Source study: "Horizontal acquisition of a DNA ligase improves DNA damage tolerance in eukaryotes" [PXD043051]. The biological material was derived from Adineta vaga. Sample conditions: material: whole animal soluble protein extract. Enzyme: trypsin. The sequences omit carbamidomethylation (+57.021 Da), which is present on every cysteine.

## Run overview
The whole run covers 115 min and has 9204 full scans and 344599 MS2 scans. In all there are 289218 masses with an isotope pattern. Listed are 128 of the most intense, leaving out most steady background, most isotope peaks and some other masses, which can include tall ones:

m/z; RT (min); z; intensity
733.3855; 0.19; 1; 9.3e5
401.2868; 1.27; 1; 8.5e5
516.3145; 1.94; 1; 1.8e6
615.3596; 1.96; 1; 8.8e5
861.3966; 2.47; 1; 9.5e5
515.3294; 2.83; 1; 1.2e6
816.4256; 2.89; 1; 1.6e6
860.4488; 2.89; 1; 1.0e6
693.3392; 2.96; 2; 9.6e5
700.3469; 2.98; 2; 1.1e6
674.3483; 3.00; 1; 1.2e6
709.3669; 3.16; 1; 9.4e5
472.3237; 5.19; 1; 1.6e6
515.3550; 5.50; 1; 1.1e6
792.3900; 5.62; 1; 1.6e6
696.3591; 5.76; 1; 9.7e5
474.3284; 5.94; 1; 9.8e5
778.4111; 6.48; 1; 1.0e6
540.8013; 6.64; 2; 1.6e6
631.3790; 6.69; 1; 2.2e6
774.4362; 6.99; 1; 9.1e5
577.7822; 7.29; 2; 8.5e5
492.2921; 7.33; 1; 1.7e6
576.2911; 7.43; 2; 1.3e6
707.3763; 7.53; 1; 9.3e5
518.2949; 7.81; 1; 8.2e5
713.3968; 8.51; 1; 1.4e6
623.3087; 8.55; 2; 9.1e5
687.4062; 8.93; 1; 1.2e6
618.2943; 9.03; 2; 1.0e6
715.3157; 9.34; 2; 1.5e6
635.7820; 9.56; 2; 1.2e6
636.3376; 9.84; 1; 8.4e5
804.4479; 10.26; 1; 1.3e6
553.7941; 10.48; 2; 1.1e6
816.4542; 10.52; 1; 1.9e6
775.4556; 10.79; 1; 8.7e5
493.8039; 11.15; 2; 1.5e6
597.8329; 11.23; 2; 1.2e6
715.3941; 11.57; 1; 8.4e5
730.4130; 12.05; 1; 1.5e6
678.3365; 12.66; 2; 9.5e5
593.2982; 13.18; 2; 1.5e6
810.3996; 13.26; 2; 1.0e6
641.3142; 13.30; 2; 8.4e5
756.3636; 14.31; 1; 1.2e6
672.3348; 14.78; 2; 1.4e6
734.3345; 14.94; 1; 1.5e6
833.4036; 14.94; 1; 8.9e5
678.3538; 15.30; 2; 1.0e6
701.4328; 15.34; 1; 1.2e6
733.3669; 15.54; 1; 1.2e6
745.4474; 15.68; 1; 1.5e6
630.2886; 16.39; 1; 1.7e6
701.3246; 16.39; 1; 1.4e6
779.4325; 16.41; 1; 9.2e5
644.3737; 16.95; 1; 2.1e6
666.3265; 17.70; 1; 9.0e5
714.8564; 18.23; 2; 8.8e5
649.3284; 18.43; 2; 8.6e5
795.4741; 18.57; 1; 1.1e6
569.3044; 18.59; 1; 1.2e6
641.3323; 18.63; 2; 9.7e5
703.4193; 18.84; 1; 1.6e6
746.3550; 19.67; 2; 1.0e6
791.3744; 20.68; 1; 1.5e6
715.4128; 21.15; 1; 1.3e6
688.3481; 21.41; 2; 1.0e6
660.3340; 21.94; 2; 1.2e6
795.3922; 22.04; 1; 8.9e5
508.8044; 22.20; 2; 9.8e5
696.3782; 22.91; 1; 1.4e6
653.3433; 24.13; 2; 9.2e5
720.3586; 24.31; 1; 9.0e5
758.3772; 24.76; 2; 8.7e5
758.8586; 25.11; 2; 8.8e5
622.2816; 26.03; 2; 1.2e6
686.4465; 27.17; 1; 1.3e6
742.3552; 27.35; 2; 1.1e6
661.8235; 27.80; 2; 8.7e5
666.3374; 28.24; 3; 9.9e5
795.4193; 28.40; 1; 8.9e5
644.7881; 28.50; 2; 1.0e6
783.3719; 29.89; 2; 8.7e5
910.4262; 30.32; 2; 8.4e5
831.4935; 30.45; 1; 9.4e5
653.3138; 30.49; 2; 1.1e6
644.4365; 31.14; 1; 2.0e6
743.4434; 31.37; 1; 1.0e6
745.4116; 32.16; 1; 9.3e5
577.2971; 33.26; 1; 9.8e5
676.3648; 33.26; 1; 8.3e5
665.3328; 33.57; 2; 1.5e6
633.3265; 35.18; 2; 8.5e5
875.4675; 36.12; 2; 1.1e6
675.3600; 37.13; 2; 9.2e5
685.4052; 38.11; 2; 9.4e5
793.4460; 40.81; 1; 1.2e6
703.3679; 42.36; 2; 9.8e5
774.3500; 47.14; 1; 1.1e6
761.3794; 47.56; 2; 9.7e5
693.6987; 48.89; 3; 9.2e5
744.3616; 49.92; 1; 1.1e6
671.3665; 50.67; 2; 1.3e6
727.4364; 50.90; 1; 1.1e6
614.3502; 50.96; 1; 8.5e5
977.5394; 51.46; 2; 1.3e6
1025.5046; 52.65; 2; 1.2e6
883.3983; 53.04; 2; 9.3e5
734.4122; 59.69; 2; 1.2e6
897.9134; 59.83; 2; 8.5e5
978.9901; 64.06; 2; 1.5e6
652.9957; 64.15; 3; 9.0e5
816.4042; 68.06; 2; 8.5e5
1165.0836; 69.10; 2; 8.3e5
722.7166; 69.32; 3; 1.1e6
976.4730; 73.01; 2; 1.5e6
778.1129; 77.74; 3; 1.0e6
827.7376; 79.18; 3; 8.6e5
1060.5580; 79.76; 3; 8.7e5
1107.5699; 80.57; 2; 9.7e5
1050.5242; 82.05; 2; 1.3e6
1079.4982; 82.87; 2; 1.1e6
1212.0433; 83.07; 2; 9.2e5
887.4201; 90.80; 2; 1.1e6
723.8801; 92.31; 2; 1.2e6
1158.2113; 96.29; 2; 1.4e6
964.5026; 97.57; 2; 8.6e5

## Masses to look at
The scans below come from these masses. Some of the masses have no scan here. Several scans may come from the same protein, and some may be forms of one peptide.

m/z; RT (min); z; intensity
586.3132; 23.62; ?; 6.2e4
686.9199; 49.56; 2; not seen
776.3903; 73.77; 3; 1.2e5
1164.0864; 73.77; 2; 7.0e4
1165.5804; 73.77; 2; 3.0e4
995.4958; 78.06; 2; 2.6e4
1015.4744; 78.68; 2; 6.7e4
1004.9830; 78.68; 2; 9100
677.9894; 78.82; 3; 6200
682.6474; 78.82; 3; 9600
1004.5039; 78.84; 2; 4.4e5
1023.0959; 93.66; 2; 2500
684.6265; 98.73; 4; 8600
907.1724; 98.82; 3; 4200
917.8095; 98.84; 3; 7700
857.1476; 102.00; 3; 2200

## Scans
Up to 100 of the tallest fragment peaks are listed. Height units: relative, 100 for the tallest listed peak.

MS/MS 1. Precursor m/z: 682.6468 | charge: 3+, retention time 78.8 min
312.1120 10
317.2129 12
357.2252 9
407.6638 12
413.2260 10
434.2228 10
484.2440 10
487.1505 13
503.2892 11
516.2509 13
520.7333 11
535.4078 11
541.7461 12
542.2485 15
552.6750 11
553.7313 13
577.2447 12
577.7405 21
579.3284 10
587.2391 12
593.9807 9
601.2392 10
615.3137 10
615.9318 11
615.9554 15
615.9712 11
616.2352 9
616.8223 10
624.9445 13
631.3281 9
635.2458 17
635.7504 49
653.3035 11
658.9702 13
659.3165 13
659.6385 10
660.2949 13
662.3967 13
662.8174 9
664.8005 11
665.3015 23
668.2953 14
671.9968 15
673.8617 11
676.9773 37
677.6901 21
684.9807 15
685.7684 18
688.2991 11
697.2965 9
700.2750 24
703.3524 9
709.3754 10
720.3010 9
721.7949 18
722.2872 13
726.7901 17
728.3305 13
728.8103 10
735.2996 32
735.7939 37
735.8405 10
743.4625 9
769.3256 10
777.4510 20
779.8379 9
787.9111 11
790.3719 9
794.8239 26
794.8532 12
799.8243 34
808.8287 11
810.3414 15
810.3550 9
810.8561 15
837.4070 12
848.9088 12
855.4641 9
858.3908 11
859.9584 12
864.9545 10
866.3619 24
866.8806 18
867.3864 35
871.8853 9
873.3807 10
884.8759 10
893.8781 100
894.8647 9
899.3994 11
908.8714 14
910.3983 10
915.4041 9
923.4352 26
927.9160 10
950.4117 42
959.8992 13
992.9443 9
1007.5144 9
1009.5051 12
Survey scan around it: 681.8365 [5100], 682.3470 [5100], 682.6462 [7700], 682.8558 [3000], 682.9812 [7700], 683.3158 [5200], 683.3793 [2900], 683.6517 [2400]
Annotated peaks:
317.2129	y3 +GIK
777.4510	y7
1007.5144	y9 +DD
616.8223	y11^2 +PQ
728.8103	y13^2 +E[Cation:Ca]G
810.3550	y14^2 +Y
866.8806	y15^2 +L
923.4352	y16^2 +L
615.9554	y16^3
658.9702	y17^3 +E
720.3010	y13-NH3^2
858.3908	y15-NH3^2
676.9773	parent-NH3^3
810.8561	y14^2+i
867.3864	y15^2+i
Possible identities:
1. AELLYEGPQDDEAFLGIK + a calcium ion in place of two protons (+37.947 Da) (site open) - toss-up, 40%
Source protein: Tr-type G domain-containing protein (IZO911_LOCUS27086, A0A814UJL4, Adineta steineri), if the peptide is right

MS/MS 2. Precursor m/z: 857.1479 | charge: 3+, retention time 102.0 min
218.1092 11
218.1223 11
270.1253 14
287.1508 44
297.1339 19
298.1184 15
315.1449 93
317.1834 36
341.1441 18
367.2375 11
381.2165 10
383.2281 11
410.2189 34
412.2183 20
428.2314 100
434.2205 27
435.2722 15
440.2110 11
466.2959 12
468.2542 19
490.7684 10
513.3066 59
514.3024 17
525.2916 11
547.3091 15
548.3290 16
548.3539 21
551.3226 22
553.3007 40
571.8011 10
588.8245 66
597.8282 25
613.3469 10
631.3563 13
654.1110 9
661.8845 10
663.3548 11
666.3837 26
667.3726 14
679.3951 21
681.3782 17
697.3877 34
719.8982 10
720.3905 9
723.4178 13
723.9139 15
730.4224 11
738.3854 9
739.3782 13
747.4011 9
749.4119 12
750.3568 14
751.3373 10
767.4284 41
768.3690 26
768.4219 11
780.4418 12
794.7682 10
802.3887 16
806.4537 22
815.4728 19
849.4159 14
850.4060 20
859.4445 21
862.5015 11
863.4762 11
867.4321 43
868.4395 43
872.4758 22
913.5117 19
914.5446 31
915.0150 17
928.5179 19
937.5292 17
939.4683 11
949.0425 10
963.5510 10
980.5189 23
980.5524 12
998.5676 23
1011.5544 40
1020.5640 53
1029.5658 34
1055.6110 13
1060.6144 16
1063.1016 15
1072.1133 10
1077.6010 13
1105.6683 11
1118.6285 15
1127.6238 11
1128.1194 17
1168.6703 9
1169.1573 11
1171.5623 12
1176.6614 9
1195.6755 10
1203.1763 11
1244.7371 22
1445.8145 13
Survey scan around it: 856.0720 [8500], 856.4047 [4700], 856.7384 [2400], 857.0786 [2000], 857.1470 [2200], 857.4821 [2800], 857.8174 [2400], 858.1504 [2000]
Annotated peaks:
218.1092	y2 +AQ
317.1834	y3 +V
513.3066	y5 +PV
697.3877	y7 +PS
1060.6144	y10 +IHL
1244.7371	y12 +IA
315.1449	b2 +QW
428.2314	b3 +L
525.2916	b4 +P
768.3690	b7 +AGD
867.4321	b8 +V
980.5189	b9 +L
1077.6010	b20^2
1176.6614	b22^2 +VV
679.3951	y13-H2O^2
1063.1016	y21-NH3^2
297.1339	b2-H2O
298.1184	b2-NH3
410.2189	b3-H2O
750.3568	b7-H2O
751.3373	b7-NH3
849.4159	b8-H2O
850.4060	b8-NH3
928.5179	b17-NH3^2
1020.5640	b19-NH3^2
1118.6285	b21-NH3^2
1203.1763	b23-H2O^2
287.1508	a2
341.1441	int(PAGD)
381.2165	int(PSPV)
383.2281	int(SPVV)
435.2722	int(IAIH)
440.2110	int(PAGDV)
551.3226	int(PSPVVA)
553.3007	int(PAGDVL)
868.4395	b8+i
Possible identities:
1. QWLPAGDVLLTMIAIHLPSPVVAQ - near certain, 99%
Source protein: Tr-type G domain-containing protein (IZO911_LOCUS27086, A0A814UJL4, Adineta steineri)

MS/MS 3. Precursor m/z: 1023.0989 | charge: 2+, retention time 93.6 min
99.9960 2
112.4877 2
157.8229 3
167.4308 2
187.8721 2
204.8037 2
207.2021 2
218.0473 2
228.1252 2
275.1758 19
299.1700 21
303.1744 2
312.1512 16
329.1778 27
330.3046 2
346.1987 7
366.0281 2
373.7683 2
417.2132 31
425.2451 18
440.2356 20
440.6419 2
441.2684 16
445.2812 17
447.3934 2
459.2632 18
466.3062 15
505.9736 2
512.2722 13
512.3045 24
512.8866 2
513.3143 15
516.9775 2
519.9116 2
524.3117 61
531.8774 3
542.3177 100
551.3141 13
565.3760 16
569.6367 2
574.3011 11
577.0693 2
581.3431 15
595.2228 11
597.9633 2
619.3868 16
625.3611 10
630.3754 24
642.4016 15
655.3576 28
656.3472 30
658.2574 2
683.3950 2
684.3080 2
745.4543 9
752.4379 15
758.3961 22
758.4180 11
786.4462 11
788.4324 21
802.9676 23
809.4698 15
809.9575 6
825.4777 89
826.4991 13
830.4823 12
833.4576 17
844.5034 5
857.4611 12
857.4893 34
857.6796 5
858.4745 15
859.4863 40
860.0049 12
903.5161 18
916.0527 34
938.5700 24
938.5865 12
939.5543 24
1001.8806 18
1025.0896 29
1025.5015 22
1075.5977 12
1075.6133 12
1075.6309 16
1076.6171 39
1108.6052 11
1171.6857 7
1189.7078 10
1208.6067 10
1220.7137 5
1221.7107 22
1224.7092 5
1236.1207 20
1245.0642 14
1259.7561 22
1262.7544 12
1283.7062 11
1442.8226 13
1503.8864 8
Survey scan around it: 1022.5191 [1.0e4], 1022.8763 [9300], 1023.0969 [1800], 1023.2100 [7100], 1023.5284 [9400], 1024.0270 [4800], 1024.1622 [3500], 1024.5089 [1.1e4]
Annotated peaks:
275.1758	y2 +QK
445.2812	y4 +VA
825.4777	y8
938.5700	y9 +L
1075.6309	y10 +H
1259.7561	y12 +AI
630.3754	y12^2
1503.8864	y14 +MI
752.4379	y14^2
802.9676	y15^2 +T
916.0527	y17^2 +LL
441.2684	b4
542.3177	b5 +T
786.4462	b7 +MI
857.4893	b8 +A
1220.7137	b11 +IHL
329.1778	y3-NH3
1171.6857	y11-NH3
524.3117	b5-H2O
655.3576	b6-H2O
459.2632	int(LLTM)
Possible identities:
1. DVLLTMIAIHLPSPVVAQK - near certain, 99%
Source protein: Tr-type G domain-containing protein (IZO911_LOCUS27086, A0A814UJL4, Adineta steineri)

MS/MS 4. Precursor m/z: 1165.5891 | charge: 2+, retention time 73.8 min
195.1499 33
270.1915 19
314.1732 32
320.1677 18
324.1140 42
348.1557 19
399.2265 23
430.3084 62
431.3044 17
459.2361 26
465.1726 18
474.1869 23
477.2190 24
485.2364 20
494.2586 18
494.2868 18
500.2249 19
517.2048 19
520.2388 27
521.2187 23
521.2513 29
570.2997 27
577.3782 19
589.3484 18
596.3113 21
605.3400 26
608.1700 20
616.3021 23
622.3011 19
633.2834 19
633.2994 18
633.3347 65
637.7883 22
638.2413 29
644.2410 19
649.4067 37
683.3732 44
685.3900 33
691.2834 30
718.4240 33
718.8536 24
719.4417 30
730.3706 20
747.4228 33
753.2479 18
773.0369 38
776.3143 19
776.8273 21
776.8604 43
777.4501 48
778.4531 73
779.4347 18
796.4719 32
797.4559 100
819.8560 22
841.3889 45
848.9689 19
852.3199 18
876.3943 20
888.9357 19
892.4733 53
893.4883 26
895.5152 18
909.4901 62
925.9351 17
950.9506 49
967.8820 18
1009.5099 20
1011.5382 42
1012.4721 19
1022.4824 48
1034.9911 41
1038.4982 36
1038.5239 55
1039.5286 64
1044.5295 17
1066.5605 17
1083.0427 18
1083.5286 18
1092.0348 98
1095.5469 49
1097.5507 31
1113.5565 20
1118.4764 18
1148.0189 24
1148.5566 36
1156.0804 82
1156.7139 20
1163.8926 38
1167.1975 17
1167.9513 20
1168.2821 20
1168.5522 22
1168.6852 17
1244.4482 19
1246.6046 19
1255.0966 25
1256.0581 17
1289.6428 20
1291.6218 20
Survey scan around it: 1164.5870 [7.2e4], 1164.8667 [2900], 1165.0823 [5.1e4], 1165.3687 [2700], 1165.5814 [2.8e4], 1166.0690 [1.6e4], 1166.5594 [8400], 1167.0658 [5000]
Annotated peaks:
430.3084	y4
577.3782	y5 +F
777.4501	y7 +EA
892.4733	y8 +D
1289.6428	y12
320.1677	b2 +YR
633.3347	b5 +AEL
909.4901	b7 +LY
1038.5239	b8 +E
1095.5469	b9 +G
616.3021	b5-NH3
605.3400	a5
778.4531	y7+i
1039.5286	b8+i
Possible identities:
1. YRAELLYEGPQDDEAFLGIK picked at isotope +3 - very likely, 85%
Source protein: Tr-type G domain-containing protein (IZO911_LOCUS27086, A0A814UJL4, Adineta steineri)

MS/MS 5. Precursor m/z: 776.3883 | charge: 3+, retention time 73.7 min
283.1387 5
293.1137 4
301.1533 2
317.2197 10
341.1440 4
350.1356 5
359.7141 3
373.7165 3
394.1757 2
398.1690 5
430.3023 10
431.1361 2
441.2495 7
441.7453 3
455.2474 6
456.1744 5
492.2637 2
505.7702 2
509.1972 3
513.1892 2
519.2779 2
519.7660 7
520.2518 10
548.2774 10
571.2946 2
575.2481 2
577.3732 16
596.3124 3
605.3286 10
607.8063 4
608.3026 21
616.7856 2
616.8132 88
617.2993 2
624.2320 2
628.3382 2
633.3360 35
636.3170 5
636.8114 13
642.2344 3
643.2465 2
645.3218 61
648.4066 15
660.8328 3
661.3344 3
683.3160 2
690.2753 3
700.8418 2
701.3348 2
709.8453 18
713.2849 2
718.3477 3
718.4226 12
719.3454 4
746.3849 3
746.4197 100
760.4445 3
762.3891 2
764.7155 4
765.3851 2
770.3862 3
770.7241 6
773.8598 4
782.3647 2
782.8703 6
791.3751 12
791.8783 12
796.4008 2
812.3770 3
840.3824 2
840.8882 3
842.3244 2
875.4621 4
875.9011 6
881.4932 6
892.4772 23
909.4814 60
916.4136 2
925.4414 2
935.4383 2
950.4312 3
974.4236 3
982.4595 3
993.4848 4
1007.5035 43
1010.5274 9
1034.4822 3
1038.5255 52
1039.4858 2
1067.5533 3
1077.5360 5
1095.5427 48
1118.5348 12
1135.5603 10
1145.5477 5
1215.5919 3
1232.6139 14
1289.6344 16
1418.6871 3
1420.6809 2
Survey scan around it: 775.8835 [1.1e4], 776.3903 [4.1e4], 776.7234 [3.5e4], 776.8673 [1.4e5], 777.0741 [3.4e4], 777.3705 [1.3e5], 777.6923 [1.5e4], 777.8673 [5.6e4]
Annotated peaks:
317.2197	y3 +GIK
430.3023	y4 +L
577.3732	y5 +F
648.4066	y6 +A
892.4772	y8 +DE
1007.5035	y9 +D
1135.5603	y10 +Q
1232.6139	y11 +P
616.8132	y11^2
1289.6344	y12 +G
645.3218	y12^2
1418.6871	y13 +E
709.8453	y13^2
791.3751	y14^2 +Y
520.2518	b4
633.3360	b5 +L
746.4197	b6 +L
373.7165	b6^2
909.4814	b7 +Y
455.2474	b7^2
1038.5255	b8 +E
519.7660	b8^2
1095.5427	b9 +G
548.2774	b9^2
660.8328	b11^2 +PQ
718.3477	b12^2 +D
840.3824	b14^2 +DE
875.9011	b15^2 +A
1034.4822	b18^2 +FLG
1118.5348	y10-NH3
1215.5919	y11-NH3
607.8063	y11-H2O^2
608.3026	y11-NH3^2
636.3170	y12-H2O^2
636.8114	y12-NH3^2
700.8418	y13-H2O^2
701.3348	y13-NH3^2
782.3647	y14-H2O^2
782.8703	y14-NH3^2
1077.5360	b9-H2O
718.4226	a6
881.4932	a7
1010.5274	a8
1067.5533	a9
770.3862	parent-H2O^3
283.1387	int(GPQ)
293.1137	int(YE)
341.1440	int(PQD)
350.1356	int(YEG)
398.1690	int(GPQD)
456.1744	int(PQDD)
519.2779	int(ELLY)
661.3344	b11^2+i
770.7241	parent-H2O^3+i
791.8783	y14^2+i
840.8882	b14^2+i
Possible identities:
1. YRAELLYEGPQDDEAFLGIK - near certain, 99%
Source protein: Tr-type G domain-containing protein (IZO911_LOCUS27086, A0A814UJL4, Adineta steineri)

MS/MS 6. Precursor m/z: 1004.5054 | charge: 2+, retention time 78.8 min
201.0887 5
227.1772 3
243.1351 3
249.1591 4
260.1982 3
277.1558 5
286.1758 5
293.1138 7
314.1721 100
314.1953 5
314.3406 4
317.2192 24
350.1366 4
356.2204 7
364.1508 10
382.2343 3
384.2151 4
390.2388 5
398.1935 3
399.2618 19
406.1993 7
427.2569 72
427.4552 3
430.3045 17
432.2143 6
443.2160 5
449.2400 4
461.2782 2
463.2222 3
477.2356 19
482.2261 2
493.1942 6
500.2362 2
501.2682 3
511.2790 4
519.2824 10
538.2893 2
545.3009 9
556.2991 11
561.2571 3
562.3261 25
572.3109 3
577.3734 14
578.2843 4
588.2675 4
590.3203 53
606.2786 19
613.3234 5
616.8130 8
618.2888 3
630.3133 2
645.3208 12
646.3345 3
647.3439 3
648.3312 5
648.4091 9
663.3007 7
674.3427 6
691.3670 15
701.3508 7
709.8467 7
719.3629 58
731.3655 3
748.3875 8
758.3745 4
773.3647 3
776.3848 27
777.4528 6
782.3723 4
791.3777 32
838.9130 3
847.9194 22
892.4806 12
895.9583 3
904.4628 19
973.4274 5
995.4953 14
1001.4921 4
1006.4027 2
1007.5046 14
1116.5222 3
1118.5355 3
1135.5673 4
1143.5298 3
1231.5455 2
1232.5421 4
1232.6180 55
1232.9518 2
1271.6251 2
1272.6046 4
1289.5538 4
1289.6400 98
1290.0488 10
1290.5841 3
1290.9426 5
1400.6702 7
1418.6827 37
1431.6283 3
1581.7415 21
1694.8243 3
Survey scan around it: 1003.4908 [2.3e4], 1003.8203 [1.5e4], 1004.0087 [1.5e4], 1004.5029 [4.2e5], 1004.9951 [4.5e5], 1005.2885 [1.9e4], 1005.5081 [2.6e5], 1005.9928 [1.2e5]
Compared with scan 5, this peptide measures about 319.15 Da lighter. Shared peaks include that scan's y10, y11, y11^2, y12, y12^2, y13, y13^2 and y14^2. Moved by the same mass: scan 5's b7 to 590.3203 (b5 here), b8 to 719.3629 (b6 here), b9 to 776.3848 (b7 here).
Annotated peaks:
260.1982	y2 +IK
317.2192	y3 +G
430.3045	y4 +L
577.3734	y5 +F
648.4091	y6 +A
777.4528	y7 +E
892.4806	y8 +D
1007.5046	y9 +D
1135.5673	y10 +Q
1232.6180	y11 +P
616.8130	y11^2
1289.6400	y12 +G
645.3208	y12^2
1418.6827	y13 +E
709.8467	y13^2
1581.7415	y14 +Y
791.3777	y14^2
1694.8243	y15 +L
847.9194	y15^2
904.4628	y16^2 +L
201.0887	b2 +AE
314.1721	b3 +L
427.2569	b4 +L
590.3203	b5 +Y
719.3629	b6 +E
776.3848	b7 +G
1001.4921	b9 +PQ
1116.5222	b10 +D
1231.5455	b11 +D
1431.6283	b13 +EA
1118.5355	y10-NH3
1271.6251	y12-H2O
1272.6046	y12-NH3
1400.6702	y13-H2O
782.3723	y14-H2O^2
838.9130	y15-H2O^2
572.3109	b5-H2O
701.3508	b6-H2O
758.3745	b7-H2O
286.1758	a3
399.2618	a4
562.3261	a5
691.3670	a6
748.3875	a7
995.4953	parent-H2O^2
227.1772	int(LL)
243.1351	int(EL)
249.1591	int(LY-CO)
277.1558	int(LY)
293.1138	int(YE)
350.1366	int(YEG)
356.2204	int(ELL)
390.2388	int(LLY)
406.1993	int(LYE)
463.2222	int(LYEG)
519.2824	int(ELLY)
Possible identities:
1. AELLYEGPQDDEAFLGIK - near certain, 99%
Source protein: Tr-type G domain-containing protein (IZO911_LOCUS27086, A0A814UJL4, Adineta steineri)

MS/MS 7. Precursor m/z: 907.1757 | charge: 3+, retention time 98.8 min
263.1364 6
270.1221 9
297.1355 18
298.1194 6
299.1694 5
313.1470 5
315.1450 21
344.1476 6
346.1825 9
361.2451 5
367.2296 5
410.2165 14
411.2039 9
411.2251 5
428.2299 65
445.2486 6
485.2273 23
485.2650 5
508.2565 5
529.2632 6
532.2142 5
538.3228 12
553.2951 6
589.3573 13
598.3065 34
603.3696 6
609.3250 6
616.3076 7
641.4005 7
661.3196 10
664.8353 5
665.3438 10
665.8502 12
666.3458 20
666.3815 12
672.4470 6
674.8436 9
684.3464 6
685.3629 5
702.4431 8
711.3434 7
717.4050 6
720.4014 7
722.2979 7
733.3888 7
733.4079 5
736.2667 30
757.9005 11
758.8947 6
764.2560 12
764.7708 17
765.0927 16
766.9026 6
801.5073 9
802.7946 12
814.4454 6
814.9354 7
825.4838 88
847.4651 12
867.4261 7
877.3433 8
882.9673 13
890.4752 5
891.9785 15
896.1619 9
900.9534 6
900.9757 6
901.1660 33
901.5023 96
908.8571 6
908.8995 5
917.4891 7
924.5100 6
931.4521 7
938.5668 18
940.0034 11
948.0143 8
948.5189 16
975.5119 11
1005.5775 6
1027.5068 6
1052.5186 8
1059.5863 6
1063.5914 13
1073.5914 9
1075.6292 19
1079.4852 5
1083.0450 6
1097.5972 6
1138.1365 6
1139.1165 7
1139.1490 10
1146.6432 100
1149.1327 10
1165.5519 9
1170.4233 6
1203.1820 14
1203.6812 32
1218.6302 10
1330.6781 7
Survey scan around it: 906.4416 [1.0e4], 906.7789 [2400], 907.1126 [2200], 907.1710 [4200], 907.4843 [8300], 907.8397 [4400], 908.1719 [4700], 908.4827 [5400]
Annotated peaks:
641.4005	y6
825.4838	y8 +PS
938.5668	y9 +L
1075.6292	y10 +H
538.3228	y10^2
1146.6432	y22^2
1203.1820	y23^2 +L
315.1450	b2 +QW
428.2299	b3 +L
948.0143	b17^2
297.1355	b2-H2O
298.1194	b2-NH3
410.2165	b3-H2O
411.2039	b3-NH3
508.2565	b4-NH3
882.9673	b16-NH3^2
901.1660	parent-H2O^3
901.5023	parent-NH3^3
299.1694	int(VAQ)
346.1825	int(LTM)
948.5189	b17^2+i
1203.6812	y23^2+i
Possible identities:
1. QWLPAGDVLLTMIAIHLPSPVVAQK with a sodium ion in place of a proton (+21.982 Da) (unlocalised) - toss-up, 40%
Source protein: Tr-type G domain-containing protein (IZO911_LOCUS27086, A0A814UJL4, Adineta steineri), if the peptide is right

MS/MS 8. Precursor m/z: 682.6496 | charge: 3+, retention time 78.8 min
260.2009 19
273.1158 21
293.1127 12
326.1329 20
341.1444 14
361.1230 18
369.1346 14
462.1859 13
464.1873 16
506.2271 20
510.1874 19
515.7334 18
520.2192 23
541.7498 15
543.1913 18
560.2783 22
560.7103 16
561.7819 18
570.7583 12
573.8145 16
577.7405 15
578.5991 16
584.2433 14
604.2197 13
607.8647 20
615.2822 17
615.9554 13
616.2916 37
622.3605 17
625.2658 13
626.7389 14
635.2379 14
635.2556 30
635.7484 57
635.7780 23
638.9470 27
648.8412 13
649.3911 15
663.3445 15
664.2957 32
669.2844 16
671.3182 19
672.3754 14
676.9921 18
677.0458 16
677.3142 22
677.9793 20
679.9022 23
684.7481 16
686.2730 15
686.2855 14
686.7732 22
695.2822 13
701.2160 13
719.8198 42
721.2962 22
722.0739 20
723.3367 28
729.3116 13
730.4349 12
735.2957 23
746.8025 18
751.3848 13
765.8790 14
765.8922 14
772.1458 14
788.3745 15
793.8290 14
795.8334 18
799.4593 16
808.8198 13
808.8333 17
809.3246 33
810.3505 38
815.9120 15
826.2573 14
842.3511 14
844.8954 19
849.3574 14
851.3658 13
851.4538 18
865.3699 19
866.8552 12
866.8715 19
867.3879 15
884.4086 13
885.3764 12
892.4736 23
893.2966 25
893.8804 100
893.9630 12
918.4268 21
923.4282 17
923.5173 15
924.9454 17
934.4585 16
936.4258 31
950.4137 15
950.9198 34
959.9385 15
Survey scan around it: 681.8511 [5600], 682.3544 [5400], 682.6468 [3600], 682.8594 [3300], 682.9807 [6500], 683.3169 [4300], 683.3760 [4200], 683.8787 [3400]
Annotated peaks:
260.2009	y2 +IK
892.4736	y8
635.7780	y11^2 +PQD[Cation:Ca]
664.2957	y12^2 +G
810.3505	y14^2 +YE
923.4282	y16^2 +LL
615.9554	y16^3
719.8198	y13-H2O^2
Possible identities:
1. AELLYEGPQDDEAFLGIK and a calcium ion in place of two protons (+37.947 Da), position not fixed by the fragments - long shot, 35%
Source protein: Tr-type G domain-containing protein (IZO911_LOCUS27086, A0A814UJL4, Adineta steineri), if the peptide is right

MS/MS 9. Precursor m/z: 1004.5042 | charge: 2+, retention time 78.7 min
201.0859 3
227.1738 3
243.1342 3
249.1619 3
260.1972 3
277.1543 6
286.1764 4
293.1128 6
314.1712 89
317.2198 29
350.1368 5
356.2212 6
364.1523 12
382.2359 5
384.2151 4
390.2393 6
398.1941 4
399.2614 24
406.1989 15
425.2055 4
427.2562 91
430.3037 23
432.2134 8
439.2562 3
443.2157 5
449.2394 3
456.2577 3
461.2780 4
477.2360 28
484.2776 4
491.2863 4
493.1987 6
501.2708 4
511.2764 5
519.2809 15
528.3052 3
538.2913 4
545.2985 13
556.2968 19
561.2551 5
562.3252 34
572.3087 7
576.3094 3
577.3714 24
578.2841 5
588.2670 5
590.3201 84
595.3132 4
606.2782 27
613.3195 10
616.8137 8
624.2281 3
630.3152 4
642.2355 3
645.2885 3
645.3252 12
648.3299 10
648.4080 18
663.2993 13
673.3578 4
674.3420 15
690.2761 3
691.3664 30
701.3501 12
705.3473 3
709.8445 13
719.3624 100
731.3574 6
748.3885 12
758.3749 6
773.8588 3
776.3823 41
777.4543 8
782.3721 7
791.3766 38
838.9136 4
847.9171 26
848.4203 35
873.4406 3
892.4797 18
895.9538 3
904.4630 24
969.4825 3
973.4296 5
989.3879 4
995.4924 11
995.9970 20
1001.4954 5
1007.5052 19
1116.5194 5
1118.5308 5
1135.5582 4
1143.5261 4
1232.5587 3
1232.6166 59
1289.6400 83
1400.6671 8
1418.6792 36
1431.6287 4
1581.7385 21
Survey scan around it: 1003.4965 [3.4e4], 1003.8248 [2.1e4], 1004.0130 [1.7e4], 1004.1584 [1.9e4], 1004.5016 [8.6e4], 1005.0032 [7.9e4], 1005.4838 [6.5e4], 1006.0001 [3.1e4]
The same precursor as scan 6 and at about the same time. Recurring here: scan 6's y12, y12^2, y13, y13^2, y14, y14^2, y15^2 and y16^2.
Annotated peaks:
260.1972	y2 +IK
317.2198	y3 +G
430.3037	y4 +L
577.3714	y5 +F
648.4080	y6 +A
777.4543	y7 +E
892.4797	y8 +D
1007.5052	y9 +D
1135.5582	y10 +Q
1232.6166	y11 +P
616.8137	y11^2
1289.6400	y12 +G
645.3252	y12^2
1418.6792	y13 +E
709.8445	y13^2
1581.7385	y14 +Y
791.3766	y14^2
847.9171	y15^2 +L
904.4630	y16^2 +L
201.0859	b2 +AE
314.1712	b3 +L
427.2562	b4 +L
590.3201	b5 +Y
719.3624	b6 +E
776.3823	b7 +G
873.4406	b8 +P
1001.4954	b9 +Q
1116.5194	b10 +D
1431.6287	b13 +DEA
1118.5308	y10-NH3
1400.6671	y13-H2O
782.3721	y14-H2O^2
838.9136	y15-H2O^2
895.9538	y16-NH3^2
572.3087	b5-H2O
701.3501	b6-H2O
758.3749	b7-H2O
286.1764	a3
399.2614	a4
562.3252	a5
691.3664	a6
748.3885	a7
995.4924	parent-H2O^2
995.9970	parent-NH3^2
227.1738	int(LL)
243.1342	int(EL)
249.1619	int(LY-CO)
277.1543	int(LY)
293.1128	int(YE)
350.1368	int(YEG)
356.2212	int(ELL)
390.2393	int(LLY)
406.1989	int(LYE)
519.2809	int(ELLY)
848.4203	y15^2+i
Possible identities:
1. AELLYEGPQDDEAFLGIK - near certain, 99%
Source protein: Tr-type G domain-containing protein (IZO911_LOCUS27086, A0A814UJL4, Adineta steineri)

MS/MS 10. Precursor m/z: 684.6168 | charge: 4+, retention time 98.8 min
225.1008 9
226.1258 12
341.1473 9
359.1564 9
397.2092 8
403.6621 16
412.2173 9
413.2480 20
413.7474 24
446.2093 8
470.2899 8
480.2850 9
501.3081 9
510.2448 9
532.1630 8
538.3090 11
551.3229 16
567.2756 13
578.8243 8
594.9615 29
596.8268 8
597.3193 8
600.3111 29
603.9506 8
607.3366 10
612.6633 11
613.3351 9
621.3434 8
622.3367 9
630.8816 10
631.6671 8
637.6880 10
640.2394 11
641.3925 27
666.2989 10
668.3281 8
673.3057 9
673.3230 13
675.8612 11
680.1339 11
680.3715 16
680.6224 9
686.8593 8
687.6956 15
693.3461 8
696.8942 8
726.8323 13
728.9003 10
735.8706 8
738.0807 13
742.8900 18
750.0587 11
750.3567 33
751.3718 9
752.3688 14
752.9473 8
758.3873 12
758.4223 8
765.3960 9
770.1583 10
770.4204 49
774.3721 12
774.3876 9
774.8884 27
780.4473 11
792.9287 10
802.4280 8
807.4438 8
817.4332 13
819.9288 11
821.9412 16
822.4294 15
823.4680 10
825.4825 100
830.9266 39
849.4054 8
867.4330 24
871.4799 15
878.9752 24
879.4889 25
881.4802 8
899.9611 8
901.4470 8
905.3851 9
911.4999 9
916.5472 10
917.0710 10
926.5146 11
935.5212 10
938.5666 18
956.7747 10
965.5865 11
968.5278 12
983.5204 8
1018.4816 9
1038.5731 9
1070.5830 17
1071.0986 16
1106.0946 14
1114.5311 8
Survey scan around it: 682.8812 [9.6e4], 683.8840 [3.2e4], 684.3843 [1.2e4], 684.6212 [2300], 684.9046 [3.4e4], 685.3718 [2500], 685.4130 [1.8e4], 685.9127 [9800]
Annotated peaks:
641.3925	y6
825.4825	y8 +PS
413.2480	y8^2
938.5666	y9 +L
538.3090	y10^2 +H
965.5865	y18^2
1070.5830	y20^2 +GD[Cation:Ca]
1106.0946	y21^2 +A
905.3851	b8
1018.4816	b9 +L
1114.5311	b10-NH3
680.3715	parent-NH3^4
680.6224	parent-NH3^4+i
Possible identities:
1. QWLPAGDVLLTMIAIHLPSPVVAQK with a calcium ion in place of two protons (+37.947 Da) (unlocalised) - toss-up, 40%
Source protein: Tr-type G domain-containing protein (IZO911_LOCUS27086, A0A814UJL4, Adineta steineri), if the peptide is right

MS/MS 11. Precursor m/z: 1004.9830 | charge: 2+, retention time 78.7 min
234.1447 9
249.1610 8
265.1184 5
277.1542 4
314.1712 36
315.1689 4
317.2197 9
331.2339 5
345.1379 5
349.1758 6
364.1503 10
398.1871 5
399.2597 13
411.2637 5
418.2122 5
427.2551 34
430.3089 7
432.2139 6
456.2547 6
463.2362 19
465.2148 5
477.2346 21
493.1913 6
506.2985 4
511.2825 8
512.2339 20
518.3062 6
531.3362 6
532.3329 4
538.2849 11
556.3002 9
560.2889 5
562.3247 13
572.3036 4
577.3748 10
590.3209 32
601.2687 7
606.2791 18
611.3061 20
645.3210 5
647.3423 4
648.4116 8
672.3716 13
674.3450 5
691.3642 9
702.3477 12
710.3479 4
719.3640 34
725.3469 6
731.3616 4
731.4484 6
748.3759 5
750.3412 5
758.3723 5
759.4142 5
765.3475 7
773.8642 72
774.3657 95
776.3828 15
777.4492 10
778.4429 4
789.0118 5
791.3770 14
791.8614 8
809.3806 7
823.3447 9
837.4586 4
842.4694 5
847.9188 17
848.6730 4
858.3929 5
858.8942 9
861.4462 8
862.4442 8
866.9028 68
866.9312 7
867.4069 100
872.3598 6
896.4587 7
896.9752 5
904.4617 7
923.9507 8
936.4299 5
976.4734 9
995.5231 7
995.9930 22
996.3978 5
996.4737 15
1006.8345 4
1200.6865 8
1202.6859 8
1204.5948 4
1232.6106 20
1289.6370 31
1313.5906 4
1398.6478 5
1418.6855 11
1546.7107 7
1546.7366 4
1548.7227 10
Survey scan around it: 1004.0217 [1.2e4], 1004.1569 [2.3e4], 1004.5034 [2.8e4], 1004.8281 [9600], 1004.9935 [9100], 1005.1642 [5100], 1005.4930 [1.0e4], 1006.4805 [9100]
Annotated peaks:
317.2197	y3 +GIK
430.3089	y4 +L
577.3748	y5 +F
648.4116	y6 +A
777.4492	y7 +E
1232.6106	y11
1289.6370	y12 +G
645.3210	y12^2
1418.6855	y13 +E
791.3770	y14^2 +Y
847.9188	y15^2 +L
904.4617	y16^2 +L
314.1712	b3 +AEL
427.2551	b4 +L
590.3209	b5 +Y
719.3640	b6 +E
776.3828	b7 +G
572.3036	b5-H2O
758.3723	b7-H2O
399.2597	a4
562.3247	a5
691.3642	a6
995.9930	parent-NH3^2
Possible identities:
1. AELLYEGPQDDEAFLGIK picked at isotope +1 - very likely, 90%
Source protein: Tr-type G domain-containing protein (IZO911_LOCUS27086, A0A814UJL4, Adineta steineri)

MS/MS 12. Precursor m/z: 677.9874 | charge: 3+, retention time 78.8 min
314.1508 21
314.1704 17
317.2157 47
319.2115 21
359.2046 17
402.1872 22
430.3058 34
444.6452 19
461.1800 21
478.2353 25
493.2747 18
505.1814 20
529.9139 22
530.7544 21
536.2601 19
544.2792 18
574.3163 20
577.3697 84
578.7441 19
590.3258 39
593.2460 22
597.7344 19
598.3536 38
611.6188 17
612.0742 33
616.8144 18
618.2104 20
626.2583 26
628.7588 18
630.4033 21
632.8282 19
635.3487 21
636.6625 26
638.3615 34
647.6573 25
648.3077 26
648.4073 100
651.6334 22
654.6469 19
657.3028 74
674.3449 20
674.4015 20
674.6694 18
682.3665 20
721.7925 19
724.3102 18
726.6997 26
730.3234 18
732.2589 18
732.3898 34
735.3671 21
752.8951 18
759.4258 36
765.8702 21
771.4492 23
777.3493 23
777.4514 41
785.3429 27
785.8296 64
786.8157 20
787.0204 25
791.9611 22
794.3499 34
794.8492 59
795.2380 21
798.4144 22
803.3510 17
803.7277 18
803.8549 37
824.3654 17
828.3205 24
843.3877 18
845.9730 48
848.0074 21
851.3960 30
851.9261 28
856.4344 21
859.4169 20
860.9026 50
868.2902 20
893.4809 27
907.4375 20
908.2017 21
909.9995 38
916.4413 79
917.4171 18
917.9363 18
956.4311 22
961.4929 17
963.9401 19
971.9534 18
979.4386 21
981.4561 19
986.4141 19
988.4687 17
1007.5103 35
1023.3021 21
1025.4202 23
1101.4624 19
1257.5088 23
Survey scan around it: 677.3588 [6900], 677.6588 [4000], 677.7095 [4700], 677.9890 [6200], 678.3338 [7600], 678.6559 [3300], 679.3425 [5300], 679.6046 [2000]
Relative to scan 6, this peptide measures about 23.94 Da heavier. Recurring here: that scan's b5, y3, y4, y5, y6, y7, y9 and y11^2. Moved by the same mass, divided by the ion's charge: scan 6's y14^2 to 803.3510, y16^2 to 916.4413.
Annotated peaks:
317.2157	y3 +GIK
430.3058	y4 +L
577.3697	y5 +F
648.4073	y6 +A
777.4514	y7 +E
1007.5103	y9 +DD
616.8144	y11^2 +PQ
803.3510	y14^2 +YE[Cation:Al]G
916.4413	y16^2 +LL
314.1704	b3 +AEL
590.3258	b5 +LY
759.4258	y7-H2O
794.3499	y14-H2O^2
794.8492	y14-NH3^2
851.3960	y15-NH3^2
907.4375	y16-H2O^2
971.9534	y17-H2O^2
Possible identities:
1. AELLYEGPQDDEAFLGIK plus an aluminium ion in place of three protons (+23.958 Da), site not determined - very likely, 90%
Source protein: Tr-type G domain-containing protein (IZO911_LOCUS27086, A0A814UJL4, Adineta steineri)

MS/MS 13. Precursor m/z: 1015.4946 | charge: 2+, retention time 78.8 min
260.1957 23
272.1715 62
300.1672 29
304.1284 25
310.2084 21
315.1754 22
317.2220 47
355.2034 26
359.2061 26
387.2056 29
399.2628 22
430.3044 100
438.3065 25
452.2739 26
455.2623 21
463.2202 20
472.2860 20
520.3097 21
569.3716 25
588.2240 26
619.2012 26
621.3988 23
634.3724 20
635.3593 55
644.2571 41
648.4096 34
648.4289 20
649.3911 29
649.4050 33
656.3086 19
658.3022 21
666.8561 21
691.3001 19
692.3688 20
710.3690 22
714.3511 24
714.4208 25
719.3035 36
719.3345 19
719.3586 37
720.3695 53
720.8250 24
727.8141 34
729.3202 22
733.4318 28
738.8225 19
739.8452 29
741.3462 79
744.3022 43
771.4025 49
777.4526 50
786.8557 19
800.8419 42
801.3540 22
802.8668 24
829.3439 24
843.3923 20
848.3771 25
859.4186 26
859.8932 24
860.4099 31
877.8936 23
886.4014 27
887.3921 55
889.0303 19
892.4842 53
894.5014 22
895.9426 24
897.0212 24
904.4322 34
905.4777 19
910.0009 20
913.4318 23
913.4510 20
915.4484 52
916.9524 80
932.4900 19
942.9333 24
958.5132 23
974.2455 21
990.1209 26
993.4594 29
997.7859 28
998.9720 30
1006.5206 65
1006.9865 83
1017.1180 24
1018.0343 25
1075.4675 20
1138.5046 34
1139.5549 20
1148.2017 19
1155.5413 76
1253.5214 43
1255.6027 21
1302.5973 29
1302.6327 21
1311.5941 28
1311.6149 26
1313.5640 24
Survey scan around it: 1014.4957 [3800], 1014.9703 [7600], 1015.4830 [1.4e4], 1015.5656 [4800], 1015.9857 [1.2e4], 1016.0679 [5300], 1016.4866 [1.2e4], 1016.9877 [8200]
Annotated peaks: none made
Possible identities: no peptide assigned

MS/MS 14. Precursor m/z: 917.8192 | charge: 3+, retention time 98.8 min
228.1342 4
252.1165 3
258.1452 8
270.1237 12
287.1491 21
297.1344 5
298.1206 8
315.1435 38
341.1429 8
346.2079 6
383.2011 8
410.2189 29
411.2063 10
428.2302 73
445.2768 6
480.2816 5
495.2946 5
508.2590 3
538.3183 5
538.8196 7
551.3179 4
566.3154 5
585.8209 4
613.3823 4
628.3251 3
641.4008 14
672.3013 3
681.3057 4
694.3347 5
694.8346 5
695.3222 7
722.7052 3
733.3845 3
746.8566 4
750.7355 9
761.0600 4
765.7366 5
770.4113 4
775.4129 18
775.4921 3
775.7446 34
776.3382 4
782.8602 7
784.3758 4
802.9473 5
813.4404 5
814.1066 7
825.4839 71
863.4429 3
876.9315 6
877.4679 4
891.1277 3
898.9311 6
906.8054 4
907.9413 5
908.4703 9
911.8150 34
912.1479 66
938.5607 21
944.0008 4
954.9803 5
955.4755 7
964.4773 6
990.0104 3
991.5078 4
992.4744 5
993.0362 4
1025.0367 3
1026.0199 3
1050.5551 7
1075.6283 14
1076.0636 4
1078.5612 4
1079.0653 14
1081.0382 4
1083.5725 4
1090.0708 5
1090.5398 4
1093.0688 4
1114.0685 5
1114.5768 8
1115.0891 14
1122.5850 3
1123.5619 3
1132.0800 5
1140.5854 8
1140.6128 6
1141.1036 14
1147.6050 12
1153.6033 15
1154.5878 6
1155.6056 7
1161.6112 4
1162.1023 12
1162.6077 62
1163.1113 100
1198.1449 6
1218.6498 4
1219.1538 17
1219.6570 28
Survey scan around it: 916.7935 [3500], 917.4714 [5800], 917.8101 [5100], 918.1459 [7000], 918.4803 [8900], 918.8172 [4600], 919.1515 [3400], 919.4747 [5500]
Annotated peaks:
346.2079	y3 +AQK
445.2768	y4 +V
641.4008	y6 +PV
825.4839	y8 +PS
938.5607	y9 +L
1075.6283	y10 +H
538.3183	y10^2
1078.5612	y20^2
1162.6077	y22^2 +PA
775.4129	y22^3
1219.1538	y23^2 +L
315.1435	b2 +QW
428.2302	b3 +L
258.1452	y2-NH3
1153.6033	y22-H2O^2
297.1344	b2-H2O
298.1206	b2-NH3
410.2189	b3-H2O
411.2063	b3-NH3
508.2590	b4-NH3
898.9311	b16-NH3^2
954.9803	b17-H2O^2
955.4755	b17-NH3^2
287.1491	a2
911.8150	parent-H2O^3
912.1479	parent-NH3^3
480.2816	int(PSPVV)
495.2946	int(PVVAQ)
551.3179	int(PSPVVA)
775.7446	y22^3+i
1163.1113	y22^2+i
1219.6570	y23^2+i
Possible identities:
1. QWLPAGDVLLTM[Oxidation]IAIHLPSPVVAQK + a calcium ion in place of two protons (+37.947 Da) (site open) - toss-up, 40%
Source protein: Tr-type G domain-containing protein (IZO911_LOCUS27086, A0A814UJL4, Adineta steineri), if the peptide is right

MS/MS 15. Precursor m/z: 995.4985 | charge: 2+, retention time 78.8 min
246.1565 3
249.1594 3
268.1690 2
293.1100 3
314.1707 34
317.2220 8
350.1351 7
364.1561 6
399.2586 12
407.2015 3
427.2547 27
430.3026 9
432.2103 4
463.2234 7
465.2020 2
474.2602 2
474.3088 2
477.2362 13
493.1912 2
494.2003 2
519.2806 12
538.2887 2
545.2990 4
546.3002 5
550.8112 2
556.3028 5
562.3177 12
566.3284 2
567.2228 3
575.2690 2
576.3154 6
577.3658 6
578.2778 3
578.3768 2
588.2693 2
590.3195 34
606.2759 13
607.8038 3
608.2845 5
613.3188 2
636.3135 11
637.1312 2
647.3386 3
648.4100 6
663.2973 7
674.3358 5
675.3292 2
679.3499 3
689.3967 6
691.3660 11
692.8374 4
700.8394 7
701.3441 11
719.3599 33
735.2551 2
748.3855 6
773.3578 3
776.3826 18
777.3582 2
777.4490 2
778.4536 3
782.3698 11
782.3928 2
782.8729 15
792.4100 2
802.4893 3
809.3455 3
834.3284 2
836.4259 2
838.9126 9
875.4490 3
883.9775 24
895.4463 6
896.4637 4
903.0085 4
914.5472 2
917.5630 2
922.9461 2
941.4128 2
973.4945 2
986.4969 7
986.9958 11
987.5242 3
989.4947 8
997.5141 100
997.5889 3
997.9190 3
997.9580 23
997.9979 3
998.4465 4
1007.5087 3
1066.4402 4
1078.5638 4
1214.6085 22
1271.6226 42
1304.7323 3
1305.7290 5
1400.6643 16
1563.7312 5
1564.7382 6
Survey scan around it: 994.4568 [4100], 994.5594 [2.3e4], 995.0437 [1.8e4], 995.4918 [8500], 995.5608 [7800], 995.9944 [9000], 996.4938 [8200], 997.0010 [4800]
Relative to scan 9, this peptide measures about 18.01 Da lighter. Recurring here: that scan's b5, b6, b7, y3, y4, y5, y6 and y7. Moved by the same mass, divided by the ion's charge: that scan's y9 to 989.4947, y11 to 1214.6085, y11^2 to 607.8038, y12 to 1271.6226, y12^2 to 636.3135.
Annotated peaks:
317.2220	y3 +GIK
430.3026	y4 +L
577.3658	y5 +F
648.4100	y6 +A
777.4490	y7 +E
989.4947	y9 +D[Dehydrated]D
1214.6085	y11 +PQ
607.8038	y11^2
1271.6226	y12 +G
636.3135	y12^2
1400.6643	y13 +E
700.8394	y13^2
1563.7312	y14 +Y
782.3698	y14^2
838.9126	y15^2 +L
895.4463	y16^2 +L
314.1707	b3 +AEL
427.2547	b4 +L
590.3195	b5 +Y
719.3599	b6 +E
776.3826	b7 +G
875.4490	y8-NH3
773.3578	y14-H2O^2
701.3441	b6-H2O
399.2586	a4
691.3660	a6
748.3855	a7
986.4969	parent-H2O^2
350.1351	int(YEG)
519.2806	int(ELLY)
782.8729	y14^2+i
986.9958	parent-H2O^2+i
1564.7382	y14+i
Possible identities:
1. AELLYEGPQD[Dehydrated]DEAFLGIK - toss-up, 60%
2. AELLYEGPQDD[Dehydrated]EAFLGIK - long shot, 25%
These differ only in where the modification sits.
Source protein: Tr-type G domain-containing protein (IZO911_LOCUS27086, A0A814UJL4, Adineta steineri)

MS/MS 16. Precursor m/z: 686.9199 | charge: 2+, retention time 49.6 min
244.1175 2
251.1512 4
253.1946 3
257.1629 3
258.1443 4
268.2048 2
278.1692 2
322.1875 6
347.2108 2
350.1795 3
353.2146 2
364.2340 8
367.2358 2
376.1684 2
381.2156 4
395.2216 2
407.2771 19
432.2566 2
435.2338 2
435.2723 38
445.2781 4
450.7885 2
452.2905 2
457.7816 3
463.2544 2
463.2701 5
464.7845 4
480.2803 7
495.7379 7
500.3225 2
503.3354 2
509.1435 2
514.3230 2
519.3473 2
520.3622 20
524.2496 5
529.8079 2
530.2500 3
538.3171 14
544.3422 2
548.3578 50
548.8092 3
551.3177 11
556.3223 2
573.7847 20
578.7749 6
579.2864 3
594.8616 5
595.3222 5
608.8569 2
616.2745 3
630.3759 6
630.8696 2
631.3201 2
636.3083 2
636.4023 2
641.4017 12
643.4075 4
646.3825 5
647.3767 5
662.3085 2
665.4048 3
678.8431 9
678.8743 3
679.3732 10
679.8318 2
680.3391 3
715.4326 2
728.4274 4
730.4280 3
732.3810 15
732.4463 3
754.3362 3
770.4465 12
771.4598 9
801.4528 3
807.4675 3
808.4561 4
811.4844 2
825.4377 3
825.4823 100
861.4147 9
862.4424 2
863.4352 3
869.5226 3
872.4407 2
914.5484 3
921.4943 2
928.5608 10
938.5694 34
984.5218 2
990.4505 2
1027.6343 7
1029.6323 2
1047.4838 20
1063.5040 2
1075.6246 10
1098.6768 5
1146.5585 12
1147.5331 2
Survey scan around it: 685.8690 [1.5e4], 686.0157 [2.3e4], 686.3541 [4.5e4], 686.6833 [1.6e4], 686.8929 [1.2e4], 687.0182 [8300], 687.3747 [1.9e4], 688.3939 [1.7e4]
Relative to scan 3, the neutral mass is about 672.36 Da lighter. Shared peaks include scan 3's y4, y8, y9, y10 and y12^2. Shifted by that mass: that scan's b11 to 548.3578 (b5 here).
Annotated peaks:
445.2781	y4
544.3422	y5 +V
641.4017	y6 +P
728.4274	y7 +S
825.4823	y8 +P
938.5694	y9 +L
1075.6246	y10 +H
538.3171	y10^2
594.8616	y11^2 +I
630.3759	y12^2 +A
435.2723	b4
548.3578	b5 +L
732.4463	b7 +PS
928.5608	b9 +PV
464.7845	b9^2
1027.6343	b10 +V
514.3230	b10^2
1098.6768	b11 +A
257.1629	y2-H2O
258.1443	y2-NH3
807.4675	y8-H2O
808.4561	y8-NH3
529.8079	y10-NH3^2
811.4844	b8-H2O
407.2771	a4
520.3622	a5
251.1512	int(IH)
322.1875	int(AIH)
364.2340	int(IHL)
367.2358	int(PVVA)
381.2156	int(PSPV)
435.2338	int(HLPS)
480.2803	int(PSPVV)
551.3177	int(PSPVVA)
Possible identities:
1. IAIHLPSPVVAQK - near certain, 99%
Source protein: Tr-type G domain-containing protein (IZO911_LOCUS27086, A0A814UJL4, Adineta steineri)

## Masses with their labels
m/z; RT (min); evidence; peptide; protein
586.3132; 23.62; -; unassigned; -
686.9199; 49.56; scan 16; IAIHLPSPVVAQK; Tr-type G domain-containing protein (A0A814UJL4)
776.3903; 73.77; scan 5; YRAELLYEGPQDDEAFLGIK; Tr-type G domain-containing protein (A0A814UJL4)
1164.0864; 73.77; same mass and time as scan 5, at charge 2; YRAELLYEGPQDDEAFLGIK; Tr-type G domain-containing protein (A0A814UJL4)
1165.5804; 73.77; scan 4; YRAELLYEGPQDDEAFLGIK picked at isotope +3; Tr-type G domain-containing protein (A0A814UJL4)
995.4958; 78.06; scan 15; AELLYEGPQD[Dehydrated]DEAFLGIK (site uncertain); Tr-type G domain-containing protein (A0A814UJL4)
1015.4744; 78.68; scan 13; unassigned; -
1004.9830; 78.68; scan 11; AELLYEGPQDDEAFLGIK picked at isotope +1; Tr-type G domain-containing protein (A0A814UJL4)
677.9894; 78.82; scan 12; AELLYEGPQDDEAFLGIK + an aluminium ion in place of three protons (+23.958 Da) (site open); Tr-type G domain-containing protein (A0A814UJL4)
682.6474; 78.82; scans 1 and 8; AELLYEGPQDDEAFLGIK, carrying a calcium ion in place of two protons (+37.947 Da) at an undetermined site (only a guess); Tr-type G domain-containing protein (A0A814UJL4), if the peptide is right
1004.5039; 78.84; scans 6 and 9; AELLYEGPQDDEAFLGIK; Tr-type G domain-containing protein (A0A814UJL4)
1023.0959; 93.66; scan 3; DVLLTMIAIHLPSPVVAQK; Tr-type G domain-containing protein (A0A814UJL4)
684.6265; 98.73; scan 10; QWLPAGDVLLTMIAIHLPSPVVAQK + a calcium ion in place of two protons (+37.947 Da) (site open) (only a guess); Tr-type G domain-containing protein (A0A814UJL4), if the peptide is right
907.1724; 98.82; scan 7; QWLPAGDVLLTMIAIHLPSPVVAQK + a sodium ion in place of a proton (+21.982 Da) (site open) (only a guess); Tr-type G domain-containing protein (A0A814UJL4), if the peptide is right
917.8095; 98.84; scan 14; QWLPAGDVLLTM[Oxidation]IAIHLPSPVVAQK, carrying a calcium ion in place of two protons (+37.947 Da) at an undetermined site (only a guess); Tr-type G domain-containing protein (A0A814UJL4), if the peptide is right
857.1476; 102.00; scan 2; QWLPAGDVLLTMIAIHLPSPVVAQ; Tr-type G domain-containing protein (A0A814UJL4)

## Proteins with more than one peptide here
- Scans 2, 3, 4, 5, 6, 9, 11, 12, 15 and 16: 5 peptides of Tr-type G domain-containing protein (IZO911_LOCUS27086, A0A814UJL4, Adineta steineri). These scans cover residues 329-373 of its 845 residues. Scans 1, 7, 8, 10 and 14 may belong here too.